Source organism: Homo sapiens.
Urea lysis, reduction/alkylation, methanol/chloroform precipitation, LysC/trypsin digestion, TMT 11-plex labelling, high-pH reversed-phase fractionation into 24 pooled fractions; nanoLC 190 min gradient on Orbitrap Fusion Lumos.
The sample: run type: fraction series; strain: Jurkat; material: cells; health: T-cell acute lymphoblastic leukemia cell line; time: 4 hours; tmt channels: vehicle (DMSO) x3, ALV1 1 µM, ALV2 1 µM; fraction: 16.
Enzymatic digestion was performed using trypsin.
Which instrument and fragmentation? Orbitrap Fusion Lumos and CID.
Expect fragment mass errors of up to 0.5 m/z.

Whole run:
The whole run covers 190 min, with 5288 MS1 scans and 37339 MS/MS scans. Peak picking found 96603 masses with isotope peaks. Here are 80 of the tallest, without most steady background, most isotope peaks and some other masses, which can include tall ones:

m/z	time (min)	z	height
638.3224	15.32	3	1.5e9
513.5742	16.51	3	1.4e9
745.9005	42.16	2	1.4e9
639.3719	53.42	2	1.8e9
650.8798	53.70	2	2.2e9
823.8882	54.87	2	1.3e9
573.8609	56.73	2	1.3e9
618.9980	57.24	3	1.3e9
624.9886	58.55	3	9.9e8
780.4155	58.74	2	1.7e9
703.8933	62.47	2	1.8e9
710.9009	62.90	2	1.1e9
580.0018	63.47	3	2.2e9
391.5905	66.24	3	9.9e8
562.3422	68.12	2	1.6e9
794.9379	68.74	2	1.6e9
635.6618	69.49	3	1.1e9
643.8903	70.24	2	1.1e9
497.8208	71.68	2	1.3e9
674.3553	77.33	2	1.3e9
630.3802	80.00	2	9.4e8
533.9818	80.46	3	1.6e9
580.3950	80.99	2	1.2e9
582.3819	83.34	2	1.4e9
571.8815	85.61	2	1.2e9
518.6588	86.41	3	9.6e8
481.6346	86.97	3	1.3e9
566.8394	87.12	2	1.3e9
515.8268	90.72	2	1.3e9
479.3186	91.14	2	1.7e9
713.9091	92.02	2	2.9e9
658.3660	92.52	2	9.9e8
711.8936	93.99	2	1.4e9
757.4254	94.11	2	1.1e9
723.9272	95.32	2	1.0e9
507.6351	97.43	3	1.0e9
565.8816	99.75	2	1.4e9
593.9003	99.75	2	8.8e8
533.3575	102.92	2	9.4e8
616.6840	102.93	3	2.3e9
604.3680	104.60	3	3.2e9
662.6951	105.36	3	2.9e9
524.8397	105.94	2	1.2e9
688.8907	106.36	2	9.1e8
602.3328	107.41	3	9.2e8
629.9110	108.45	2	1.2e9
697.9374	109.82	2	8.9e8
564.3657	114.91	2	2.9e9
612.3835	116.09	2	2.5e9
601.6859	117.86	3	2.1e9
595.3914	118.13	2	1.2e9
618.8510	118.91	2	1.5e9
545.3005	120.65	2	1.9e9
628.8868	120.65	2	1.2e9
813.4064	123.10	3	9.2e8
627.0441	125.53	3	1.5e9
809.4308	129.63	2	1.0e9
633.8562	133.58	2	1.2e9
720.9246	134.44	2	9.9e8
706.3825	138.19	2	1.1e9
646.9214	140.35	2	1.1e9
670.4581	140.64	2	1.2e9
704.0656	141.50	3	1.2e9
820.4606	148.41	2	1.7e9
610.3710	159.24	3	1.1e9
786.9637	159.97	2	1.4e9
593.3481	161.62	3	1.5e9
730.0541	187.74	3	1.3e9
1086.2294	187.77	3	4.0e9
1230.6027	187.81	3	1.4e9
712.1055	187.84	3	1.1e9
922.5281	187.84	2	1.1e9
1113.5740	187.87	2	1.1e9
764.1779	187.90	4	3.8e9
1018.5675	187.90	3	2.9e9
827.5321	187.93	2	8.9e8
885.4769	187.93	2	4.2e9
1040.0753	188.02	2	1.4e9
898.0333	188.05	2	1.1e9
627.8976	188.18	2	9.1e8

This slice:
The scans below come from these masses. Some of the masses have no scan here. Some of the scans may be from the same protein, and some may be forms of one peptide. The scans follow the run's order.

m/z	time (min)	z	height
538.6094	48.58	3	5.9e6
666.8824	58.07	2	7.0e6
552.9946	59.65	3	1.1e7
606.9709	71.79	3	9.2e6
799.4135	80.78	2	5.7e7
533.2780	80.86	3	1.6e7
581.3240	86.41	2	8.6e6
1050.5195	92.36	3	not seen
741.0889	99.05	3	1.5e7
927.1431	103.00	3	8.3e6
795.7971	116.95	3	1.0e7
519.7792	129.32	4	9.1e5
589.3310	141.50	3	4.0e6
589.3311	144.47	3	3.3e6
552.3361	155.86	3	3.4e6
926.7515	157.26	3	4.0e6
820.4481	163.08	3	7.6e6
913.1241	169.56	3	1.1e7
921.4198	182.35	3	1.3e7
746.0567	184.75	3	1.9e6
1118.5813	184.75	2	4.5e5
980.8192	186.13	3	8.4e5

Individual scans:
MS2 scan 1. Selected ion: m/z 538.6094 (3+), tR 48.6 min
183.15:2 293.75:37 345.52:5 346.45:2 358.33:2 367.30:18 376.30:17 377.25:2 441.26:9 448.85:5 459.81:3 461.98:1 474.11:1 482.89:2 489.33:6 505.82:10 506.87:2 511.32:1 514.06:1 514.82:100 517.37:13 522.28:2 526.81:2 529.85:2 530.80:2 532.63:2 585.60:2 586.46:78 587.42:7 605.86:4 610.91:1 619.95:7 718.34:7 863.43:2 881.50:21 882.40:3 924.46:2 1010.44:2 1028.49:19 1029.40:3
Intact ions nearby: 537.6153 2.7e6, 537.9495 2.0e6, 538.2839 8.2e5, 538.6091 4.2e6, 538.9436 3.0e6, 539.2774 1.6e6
Peak labels:
y3^2: 293.75
y4^2: 367.30
y1: 376.30
y1 isotope: 377.25
b5^2: 441.26
y5^2: 448.85
y2: 489.33
b6-H2O^2: 505.82
b6^2: 514.82
precursor-H2O^3: 532.63
y3: 586.46
y3 isotope: 587.42
b4: 718.34
b5: 881.50
b5 isotope: 882.40
b6: 1028.49
b6 isotope: 1029.40
Sequences that fit:
* (tmt)-EDEDYM(ox)PIK(tmt) (prob. 0.99)
Protein: Peptidyl-prolyl cis-trans isomerase-like 4 (PPIL4, Q8WUA2)

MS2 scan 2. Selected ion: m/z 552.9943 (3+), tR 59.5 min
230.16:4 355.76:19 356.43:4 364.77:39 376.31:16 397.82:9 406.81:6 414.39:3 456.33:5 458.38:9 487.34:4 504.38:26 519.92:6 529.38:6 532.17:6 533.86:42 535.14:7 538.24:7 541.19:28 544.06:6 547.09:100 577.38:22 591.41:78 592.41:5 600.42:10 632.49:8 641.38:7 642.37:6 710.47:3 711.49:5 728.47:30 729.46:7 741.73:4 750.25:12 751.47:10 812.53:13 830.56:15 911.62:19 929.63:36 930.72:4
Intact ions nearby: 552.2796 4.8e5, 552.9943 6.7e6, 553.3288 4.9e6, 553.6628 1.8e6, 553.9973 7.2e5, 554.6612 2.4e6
Peak labels:
y4^2: 364.77
y1: 376.31
b6-H2O^2: 406.81
y5^2: 414.39
b2: 458.38
y2-NH3: 487.34
y2: 504.38
b3: 529.38
b8^2: 533.86
precursor-H2O^3: 547.09
b9^2: 577.38
y3: 591.41
y3 isotope: 592.41
y9^2: 600.42
b10-H2O^2: 632.49
b10^2: 641.38
y4-H2O: 710.47
y4: 728.47
b6-H2O: 812.53
b6: 830.56
b7-H2O or y6-NH3: 911.62
b7: 929.63
b7 isotope: 930.72
Sequences that fit:
* (tmt)-LDALSTVHSQK(tmt) (prob. 0.99)
Protein: Ribosome biogenesis protein BMS1 homolog (BMS1, Q14692)

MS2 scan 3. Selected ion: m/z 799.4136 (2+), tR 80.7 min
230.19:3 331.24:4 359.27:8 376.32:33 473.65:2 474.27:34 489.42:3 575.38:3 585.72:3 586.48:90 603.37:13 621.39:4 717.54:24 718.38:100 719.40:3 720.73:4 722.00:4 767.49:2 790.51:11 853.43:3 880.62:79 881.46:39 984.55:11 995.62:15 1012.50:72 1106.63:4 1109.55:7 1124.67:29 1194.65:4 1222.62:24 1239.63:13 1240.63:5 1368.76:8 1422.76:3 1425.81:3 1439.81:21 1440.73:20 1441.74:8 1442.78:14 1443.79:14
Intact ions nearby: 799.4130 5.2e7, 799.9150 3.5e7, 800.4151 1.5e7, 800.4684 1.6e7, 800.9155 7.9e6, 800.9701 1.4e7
Against scan 1, the neutral mass is about 15.99 Da lighter. Recurring here: scan 1's b4, y1, y2 and y3. Moved by the same mass: scan 1's b6 to 1012.50.
Peak labels:
a1: 331.24
b1: 359.27
y1: 376.32
b2: 474.27
y2: 489.42
a3: 575.38
y3: 586.48
b3: 603.37
y4: 717.54
b4: 718.38
b4 isotope: 719.40
precursor-H2O^2: 790.51
a5: 853.43
y5: 880.62
a6: 984.55
y6: 995.62
b6: 1012.50
y7-H2O: 1106.63
b7: 1109.55
y7: 1124.67
a8: 1194.65
b8: 1222.62
y8: 1239.63
y8 isotope: 1240.63
Sequences that fit:
* (tmt)-EDEDYMPIK(tmt) (prob. 0.99)
Protein: Peptidyl-prolyl cis-trans isomerase-like 4 (PPIL4, Q8WUA2)

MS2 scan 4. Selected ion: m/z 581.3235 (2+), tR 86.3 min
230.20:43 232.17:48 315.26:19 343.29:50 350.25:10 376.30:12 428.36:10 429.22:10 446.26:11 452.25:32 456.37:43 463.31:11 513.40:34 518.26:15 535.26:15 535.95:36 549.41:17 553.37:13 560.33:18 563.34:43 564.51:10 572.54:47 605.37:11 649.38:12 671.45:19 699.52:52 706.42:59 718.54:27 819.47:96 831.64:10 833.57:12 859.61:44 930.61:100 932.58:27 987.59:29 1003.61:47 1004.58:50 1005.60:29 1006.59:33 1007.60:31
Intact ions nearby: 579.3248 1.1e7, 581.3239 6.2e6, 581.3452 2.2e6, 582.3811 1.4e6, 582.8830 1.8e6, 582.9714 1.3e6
Peak labels:
a1: 315.26
b1: 343.29
a2: 428.36
y3-NH3: 446.26
b2: 456.37
y3: 463.31
b3: 513.40
precursor-H2O^2: 572.54
y4: 649.38
b4: 699.52
y5: 706.42
y6: 819.47
b5: 859.61
b6: 987.59
Sequences that fit:
* (tmt)-LLGWC(cam)QR (prob. 0.99)
Protein: [F-actin]-monooxygenase MICAL3 (MICAL3, Q7RTP6)

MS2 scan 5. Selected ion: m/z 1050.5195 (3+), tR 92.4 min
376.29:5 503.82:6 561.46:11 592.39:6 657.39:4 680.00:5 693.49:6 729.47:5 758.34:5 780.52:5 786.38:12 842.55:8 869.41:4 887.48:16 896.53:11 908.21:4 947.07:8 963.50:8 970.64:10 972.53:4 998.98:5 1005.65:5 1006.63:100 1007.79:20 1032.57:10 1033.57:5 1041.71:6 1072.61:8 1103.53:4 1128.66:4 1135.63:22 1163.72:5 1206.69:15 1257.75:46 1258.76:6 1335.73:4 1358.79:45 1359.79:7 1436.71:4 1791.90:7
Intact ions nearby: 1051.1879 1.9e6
Peak labels:
y1: 376.29
y7^2: 503.82
b3: 561.46
y3: 592.39
b11^2: 680.00
y4: 693.49
b5: 729.47
y5: 780.52
b6: 842.55
y14-H2O^2: 887.48
y14^2: 896.53
b15^2: 908.21
y15^2: 947.07
b16-H2O^2: 963.50
b7: 970.64
b16^2: 972.53
b17-H2O^2: 998.98
y7: 1006.63
y7 isotope: 1007.79
b8: 1041.71
b18^2: 1072.61
b9: 1128.66
y8: 1135.63
y9: 1206.69
b10: 1257.75
b10 isotope: 1258.76
y10: 1335.73
b11: 1358.79
b11 isotope: 1359.79
y11: 1436.71
y14: 1791.90
Sequences that fit:
* (tmt)-APYPALQASETPEETEAEPESTSEK(tmt) (prob. 0.99)
Protein: Triacylglycerol hydrolase DDHD2 (DDHD2, O94830)

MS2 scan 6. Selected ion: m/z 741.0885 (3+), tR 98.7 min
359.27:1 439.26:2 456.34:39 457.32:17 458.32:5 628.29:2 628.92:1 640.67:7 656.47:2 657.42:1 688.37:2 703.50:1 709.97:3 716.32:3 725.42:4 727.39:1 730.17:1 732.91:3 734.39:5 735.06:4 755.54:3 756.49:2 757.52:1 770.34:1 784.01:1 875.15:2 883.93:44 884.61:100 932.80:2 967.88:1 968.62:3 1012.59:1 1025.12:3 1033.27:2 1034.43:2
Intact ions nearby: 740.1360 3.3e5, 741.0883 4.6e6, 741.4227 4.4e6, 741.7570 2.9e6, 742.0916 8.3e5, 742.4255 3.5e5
Peak labels:
y4-NH3: 439.26
y4: 456.34
b4: 656.47
b15^2: 883.93
Sequences that fit:
* (tmt)-EVVVVGATNRPDALDPALR (prob. 0.90)
Protein: ATPase family gene 2 protein homolog B (AFG2B, Q9BVQ7)

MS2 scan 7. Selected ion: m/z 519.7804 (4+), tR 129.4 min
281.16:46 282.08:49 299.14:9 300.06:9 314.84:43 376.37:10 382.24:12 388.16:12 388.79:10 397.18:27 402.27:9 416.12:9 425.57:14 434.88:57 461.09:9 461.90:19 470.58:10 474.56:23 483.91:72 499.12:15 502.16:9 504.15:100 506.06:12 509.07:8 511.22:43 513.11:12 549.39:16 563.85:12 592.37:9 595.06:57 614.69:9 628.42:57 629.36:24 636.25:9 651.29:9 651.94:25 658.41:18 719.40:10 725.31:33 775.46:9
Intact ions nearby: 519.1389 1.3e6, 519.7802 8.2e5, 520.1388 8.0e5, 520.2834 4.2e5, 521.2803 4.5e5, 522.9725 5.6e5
Peak labels:
y6^2: 314.84
y4: 402.27
b9^3: 434.88
b10^3: 483.91
b8^2: 595.06
y6: 628.42
y6 isotope: 629.36
b4 or b9^2: 651.29
b10^2: 725.31
y7: 775.46
Sequences that fit:
* (tmt)-LNHGDWVHIFPEGIGR (prob. 0.90)
Protein: Isoform 5 of Tafazzin (TAFAZZIN, Q16635-5)

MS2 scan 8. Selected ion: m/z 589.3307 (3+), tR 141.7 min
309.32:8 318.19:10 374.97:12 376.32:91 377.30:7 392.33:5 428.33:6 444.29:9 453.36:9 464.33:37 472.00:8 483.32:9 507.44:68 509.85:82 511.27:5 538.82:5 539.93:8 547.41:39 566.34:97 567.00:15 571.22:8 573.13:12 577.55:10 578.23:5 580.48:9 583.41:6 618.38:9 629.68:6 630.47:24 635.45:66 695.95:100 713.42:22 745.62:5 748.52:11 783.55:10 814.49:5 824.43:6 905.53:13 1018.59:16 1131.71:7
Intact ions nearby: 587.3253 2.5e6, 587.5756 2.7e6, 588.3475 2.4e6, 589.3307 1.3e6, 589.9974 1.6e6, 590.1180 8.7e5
Peak labels:
y3^2: 318.19
y4^2: 374.97
y1: 376.32
b1: 377.30
b6-H2O^2: 444.29
b6^2: 453.36
y2: 507.44
b7^2: 509.85
y6^2: 511.27
b3: 547.41
b8^2: 566.34
precursor-H2O^3: 583.41
y3-NH3: 618.38
b9^2: 630.47
y3: 635.45
b5: 745.62
y4: 748.52
b6: 905.53
b7: 1018.59
b8: 1131.71
Sequences that fit:
* (tmt)-M(ox)AVPTC(cam)LLQMK(tmt) (prob. 0.99)
Protein: COMM domain-containing protein 9 (COMMD9, Q9P000)

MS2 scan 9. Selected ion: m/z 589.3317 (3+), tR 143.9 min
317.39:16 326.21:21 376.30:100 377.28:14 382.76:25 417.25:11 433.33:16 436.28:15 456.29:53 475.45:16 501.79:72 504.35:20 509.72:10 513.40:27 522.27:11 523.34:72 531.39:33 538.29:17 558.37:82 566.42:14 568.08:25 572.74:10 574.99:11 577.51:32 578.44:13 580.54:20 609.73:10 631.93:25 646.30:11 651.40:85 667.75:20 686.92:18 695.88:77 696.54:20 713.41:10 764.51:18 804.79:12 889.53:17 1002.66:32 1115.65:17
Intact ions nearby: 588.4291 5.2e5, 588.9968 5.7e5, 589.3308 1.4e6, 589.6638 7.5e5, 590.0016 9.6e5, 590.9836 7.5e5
Peak labels:
y3^2: 326.21
y1: 376.30
y1 isotope: 377.28
y4^2: 382.76
b6-H2O^2: 436.28
b7^2: 501.79
b3-H2O: 513.40
y2: 523.34
b3: 531.39
b8^2: 558.37
y3: 651.40
b10-H2O^2: 686.92
b10^2: 695.88
y4: 764.51
b6: 889.53
b7: 1002.66
b8: 1115.65
Sequences that fit:
* (tmt)-MAVPTC(cam)LLQM(ox)K(tmt) (prob. 0.99)
Protein: COMM domain-containing protein 9 (COMMD9, Q9P000)

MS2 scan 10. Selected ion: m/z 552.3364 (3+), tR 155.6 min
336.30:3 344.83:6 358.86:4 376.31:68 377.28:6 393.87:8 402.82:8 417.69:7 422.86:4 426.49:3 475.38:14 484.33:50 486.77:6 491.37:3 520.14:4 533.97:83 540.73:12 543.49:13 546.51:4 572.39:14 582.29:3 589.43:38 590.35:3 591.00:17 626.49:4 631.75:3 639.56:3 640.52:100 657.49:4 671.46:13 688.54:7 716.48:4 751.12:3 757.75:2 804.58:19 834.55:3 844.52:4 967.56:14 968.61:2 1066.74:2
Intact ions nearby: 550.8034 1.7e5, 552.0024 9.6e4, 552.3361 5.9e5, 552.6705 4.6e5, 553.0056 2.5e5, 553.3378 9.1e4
Peak labels:
y4^2: 344.83
y1: 376.31
y1 isotope: 377.28
b6-H2O^2: 393.87
b6^2: 402.82
y5^2: 426.49
y2: 475.38
b7^2: 484.33
b8^2: 533.97
y3-NH3: 572.39
y3: 589.43
y3 isotope: 590.35
b9^2: 591.00
b10^2: 640.52
b5: 657.49
y4-NH3: 671.46
y4: 688.54
b6: 804.58
y5-NH3: 834.55
b7: 967.56
b7 isotope: 968.61
b8: 1066.74
Sequences that fit:
* (tmt)-AAIATFYVNVK(tmt) (prob. 0.99)
Protein: Centromere protein U (CENPU, Q71F23)

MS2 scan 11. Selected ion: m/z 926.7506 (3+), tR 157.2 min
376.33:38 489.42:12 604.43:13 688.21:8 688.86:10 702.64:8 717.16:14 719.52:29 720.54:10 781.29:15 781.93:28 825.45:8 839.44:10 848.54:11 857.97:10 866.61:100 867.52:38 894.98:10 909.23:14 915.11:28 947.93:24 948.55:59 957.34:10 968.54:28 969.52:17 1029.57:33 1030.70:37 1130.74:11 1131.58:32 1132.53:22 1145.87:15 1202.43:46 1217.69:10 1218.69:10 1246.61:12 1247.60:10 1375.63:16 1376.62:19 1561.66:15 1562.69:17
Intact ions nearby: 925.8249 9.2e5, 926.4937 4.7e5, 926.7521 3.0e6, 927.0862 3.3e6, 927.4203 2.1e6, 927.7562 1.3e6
Peak labels:
y1: 376.33
y2: 489.42
y3: 604.43
b9^2: 688.21
y10^2: 702.64
b10^2: 717.16
y4: 719.52
y4 isotope: 720.54
b11^2: 781.29
b5: 839.44
y5-H2O: 848.54
y5: 866.61
y5 isotope: 867.52
b14-H2O^2: 947.93
b14^2: 957.34
b6: 968.54
b6 isotope: 969.52
y6: 1029.57
b15^2: 1030.70
y7: 1130.74
b7: 1131.58
b7 isotope: 1132.53
b17^2: 1145.87
b18^2: 1202.43
y8: 1217.69
b8: 1246.61
b8 isotope: 1247.60
b9: 1375.63
b11: 1561.66
b11 isotope: 1562.69
Sequences that fit:
* (tmt)-EM(ox)FDAEYDEGESTYFDDLK(tmt) (prob. 0.99)
Protein: Ribosome biogenesis protein BMS1 homolog (BMS1, Q14692)

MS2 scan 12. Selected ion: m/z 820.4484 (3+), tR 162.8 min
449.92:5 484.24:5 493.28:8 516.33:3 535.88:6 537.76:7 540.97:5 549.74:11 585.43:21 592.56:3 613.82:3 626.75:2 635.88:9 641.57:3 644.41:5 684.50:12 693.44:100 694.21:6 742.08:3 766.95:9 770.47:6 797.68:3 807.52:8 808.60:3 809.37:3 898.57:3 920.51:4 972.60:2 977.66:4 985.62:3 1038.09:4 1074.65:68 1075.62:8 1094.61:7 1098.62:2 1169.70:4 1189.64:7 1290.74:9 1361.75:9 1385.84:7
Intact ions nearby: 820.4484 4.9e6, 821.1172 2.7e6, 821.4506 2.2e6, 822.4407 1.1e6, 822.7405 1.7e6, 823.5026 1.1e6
Peak labels:
b6^2: 449.92
b7^2: 493.28
y4: 516.33
y9^2: 537.76
b8^2: 549.74
b9^2: 585.43
b10^2: 635.88
y5: 644.41
b11-H2O^2: 684.50
b11^2: 693.44
b12^2: 742.08
y6: 807.52
y6 isotope: 808.60
b6: 898.57
y7: 920.51
b16^2: 972.60
y8: 977.66
b7: 985.62
y9: 1074.65
y9 isotope: 1075.62
b18^2: 1094.61
b8: 1098.62
b9: 1169.70
y10: 1189.64
y11: 1290.74
y12: 1361.75
b11: 1385.84
Sequences that fit:
* (tmt)-RAEALQSIATDPGLYQMLPR (prob. 0.99)
Protein: Transcription initiation factor TFIID subunit 6 (TAF6, P49848)

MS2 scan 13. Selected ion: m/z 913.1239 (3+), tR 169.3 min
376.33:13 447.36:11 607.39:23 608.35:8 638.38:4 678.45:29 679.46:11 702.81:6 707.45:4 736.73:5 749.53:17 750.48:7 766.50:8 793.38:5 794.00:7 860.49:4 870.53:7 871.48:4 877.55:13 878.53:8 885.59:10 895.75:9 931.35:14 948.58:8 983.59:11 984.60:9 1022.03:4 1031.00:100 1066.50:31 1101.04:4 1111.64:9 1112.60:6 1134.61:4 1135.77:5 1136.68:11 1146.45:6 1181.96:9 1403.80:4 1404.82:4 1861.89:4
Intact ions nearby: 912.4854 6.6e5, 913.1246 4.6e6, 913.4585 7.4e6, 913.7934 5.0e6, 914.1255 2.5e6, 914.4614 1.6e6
Peak labels:
y1: 376.33
y2: 447.36
y3: 607.39
y4: 678.45
b5: 707.45
y5: 749.53
y5 isotope: 750.48
b12-H2O^2: 793.38
b6: 870.53
b6 isotope: 871.48
y6: 877.55
b14^2: 895.75
b15^2: 931.35
y7: 948.58
b7: 983.59
b7 isotope: 984.60
b18^2: 1066.50
b8: 1111.64
b8 isotope: 1112.60
y9: 1134.61
b20^2: 1181.96
b10: 1403.80
b10 isotope: 1404.82
Sequences that fit:
* (tmt)-GDSFAYIQYESLDAAQAAC(cam)AK(tmt) (prob. 0.99)
Protein: Putative RNA-binding protein 15B (RBM15B, Q8NDT2)

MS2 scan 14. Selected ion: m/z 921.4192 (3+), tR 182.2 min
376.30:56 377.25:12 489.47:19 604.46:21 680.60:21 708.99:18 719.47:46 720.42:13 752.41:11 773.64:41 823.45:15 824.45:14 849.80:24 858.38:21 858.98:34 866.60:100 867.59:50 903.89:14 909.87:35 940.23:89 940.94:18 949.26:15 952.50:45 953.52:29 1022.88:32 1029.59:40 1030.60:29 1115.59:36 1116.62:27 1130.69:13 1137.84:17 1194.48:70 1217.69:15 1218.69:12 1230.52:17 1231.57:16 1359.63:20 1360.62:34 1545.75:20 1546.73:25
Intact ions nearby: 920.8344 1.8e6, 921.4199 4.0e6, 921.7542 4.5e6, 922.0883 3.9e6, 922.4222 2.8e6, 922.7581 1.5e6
Against scan 11, the neutral mass is about 15.99 Da lighter. Shared peaks include scan 11's y1, y2, y3, y4, y5, y6, y7 and y8. Moved by the same mass: scan 11's b5 to 823.45, b6 to 952.50, b7 to 1115.59, b8 to 1230.52, b9 to 1359.63.
Peak labels:
y1: 376.30
y1 isotope: 377.25
y2: 489.47
y3: 604.46
b9^2: 680.60
b10^2: 708.99
y4: 719.47
y4 isotope: 720.42
b4: 752.41
b11^2: 773.64
b5: 823.45
b13-H2O^2: 858.38
y5: 866.60
b14-H2O^2: 940.23
b14^2: 949.26
b6: 952.50
b6 isotope: 953.52
b15^2: 1022.88
y6: 1029.59
y6 isotope: 1030.60
b7: 1115.59
b7 isotope: 1116.62
y7: 1130.69
b17^2: 1137.84
b18^2: 1194.48
y8: 1217.69
y8 isotope: 1218.69
b8: 1230.52
b8 isotope: 1231.57
b9: 1359.63
b11: 1545.75
Sequences that fit:
* (tmt)-EMFDAEYDEGESTYFDDLK(tmt) (prob. 0.99)
Protein: Ribosome biogenesis protein BMS1 homolog (BMS1, Q14692)

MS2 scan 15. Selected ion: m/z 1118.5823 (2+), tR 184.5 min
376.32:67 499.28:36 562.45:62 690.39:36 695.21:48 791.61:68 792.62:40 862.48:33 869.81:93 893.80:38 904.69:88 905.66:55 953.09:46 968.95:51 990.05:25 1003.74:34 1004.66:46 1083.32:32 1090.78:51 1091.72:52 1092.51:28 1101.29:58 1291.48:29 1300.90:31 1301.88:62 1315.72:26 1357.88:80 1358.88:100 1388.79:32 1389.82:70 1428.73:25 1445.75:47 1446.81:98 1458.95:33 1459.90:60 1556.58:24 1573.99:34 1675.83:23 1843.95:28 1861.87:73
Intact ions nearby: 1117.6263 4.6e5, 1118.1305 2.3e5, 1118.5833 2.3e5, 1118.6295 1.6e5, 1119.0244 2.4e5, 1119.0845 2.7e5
Peak labels:
y1: 376.32
b4-H2O: 499.28
y3: 562.45
y4: 690.39
y5: 791.61
y5 isotope: 792.62
y6: 904.69
y6 isotope: 905.66
y7: 1003.74
y8: 1090.78
y10: 1300.90
b12-NH3: 1315.72
y11: 1357.88
b13-NH3: 1428.73
b13: 1445.75
y12: 1458.95
b17-NH3: 1843.95
Sequences that fit:
* EEEEFNTGPLSVLTQSVK(tmt) (prob. 0.99)
Protein: Small nuclear ribonucleoprotein Sm D2 (SNRPD2, P62316)

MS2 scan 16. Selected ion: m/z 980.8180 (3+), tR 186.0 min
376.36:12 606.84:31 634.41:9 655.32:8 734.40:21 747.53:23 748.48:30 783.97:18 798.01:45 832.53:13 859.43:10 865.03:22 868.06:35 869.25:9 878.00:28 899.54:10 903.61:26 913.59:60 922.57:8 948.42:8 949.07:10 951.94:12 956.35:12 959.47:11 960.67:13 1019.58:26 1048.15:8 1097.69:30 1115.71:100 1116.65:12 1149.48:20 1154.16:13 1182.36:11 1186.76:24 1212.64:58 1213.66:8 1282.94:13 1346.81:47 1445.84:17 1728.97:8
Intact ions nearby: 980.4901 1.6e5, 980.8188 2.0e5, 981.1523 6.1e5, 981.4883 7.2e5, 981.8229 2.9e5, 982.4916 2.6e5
Peak labels:
y1: 376.36
b7^2: 606.84
y3: 634.41
y4: 747.53
b9^2: 748.48
b10^2: 798.01
b4: 859.43
y13^2: 865.03
b11^2: 878.00
y6: 903.61
b12^2: 913.59
y14^2: 922.57
b5: 960.67
b14^2: 1019.58
b15^2: 1048.15
b16^2 or b6: 1097.69
y8: 1115.71
y8 isotope: 1116.65
b17^2: 1154.16
y9: 1186.76
b7: 1212.64
b7 isotope: 1213.66
b19^2: 1282.94
y10: 1346.81
y11: 1445.84
y13: 1728.97
Sequences that fit:
* (tmt)-WQWETHDPWVC(cam)APDGVLEEK(tmt) (prob. 0.99)
Protein: N-sulphoglucosamine sulphohydrolase (SGSH, P51688)

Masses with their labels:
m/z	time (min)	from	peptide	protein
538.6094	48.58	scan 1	(tmt)-EDEDYM(ox)PIK(tmt)	PPIL4
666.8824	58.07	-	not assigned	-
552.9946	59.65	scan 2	(tmt)-LDALSTVHSQK(tmt)	BMS1
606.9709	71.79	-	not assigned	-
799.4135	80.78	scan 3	(tmt)-EDEDYMPIK(tmt)	PPIL4
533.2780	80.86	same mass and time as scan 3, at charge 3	(tmt)-EDEDYMPIK(tmt)	PPIL4
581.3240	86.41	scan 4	(tmt)-LLGWC(cam)QR	MICAL3
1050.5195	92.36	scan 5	(tmt)-APYPALQASETPEETEAEPESTSEK(tmt)	DDHD2
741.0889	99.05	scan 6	(tmt)-EVVVVGATNRPDALDPALR	AFG2B
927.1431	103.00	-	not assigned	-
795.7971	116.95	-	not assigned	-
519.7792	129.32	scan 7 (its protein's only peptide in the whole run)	(tmt)-LNHGDWVHIFPEGIGR	TAFAZZIN (rests on one peptide)
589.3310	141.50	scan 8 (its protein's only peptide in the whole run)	(tmt)-M(ox)AVPTC(cam)LLQMK(tmt)	COMMD9 (rests on one peptide)
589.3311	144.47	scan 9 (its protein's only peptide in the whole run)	(tmt)-MAVPTC(cam)LLQM(ox)K(tmt)	COMMD9 (rests on one peptide)
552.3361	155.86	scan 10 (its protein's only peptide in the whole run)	(tmt)-AAIATFYVNVK(tmt)	CENPU (rests on one peptide)
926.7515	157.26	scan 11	(tmt)-EM(ox)FDAEYDEGESTYFDDLK(tmt)	BMS1
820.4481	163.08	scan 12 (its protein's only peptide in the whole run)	(tmt)-RAEALQSIATDPGLYQMLPR	TAF6 (rests on one peptide)
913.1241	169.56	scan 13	(tmt)-GDSFAYIQYESLDAAQAAC(cam)AK(tmt)	RBM15B
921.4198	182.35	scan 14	(tmt)-EMFDAEYDEGESTYFDDLK(tmt)	BMS1
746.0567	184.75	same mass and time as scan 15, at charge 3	EEEEFNTGPLSVLTQSVK(tmt)	SNRPD2
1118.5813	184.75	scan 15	EEEEFNTGPLSVLTQSVK(tmt)	SNRPD2
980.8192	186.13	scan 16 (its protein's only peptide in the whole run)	(tmt)-WQWETHDPWVC(cam)APDGVLEEK(tmt)	SGSH (rests on one peptide)

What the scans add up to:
- Scans 2, 11 and 14: 2 peptides of Ribosome biogenesis protein BMS1 homolog (BMS1, Q14692). These scans cover residues 834-852 and 1211-1221 of its 1282 residues.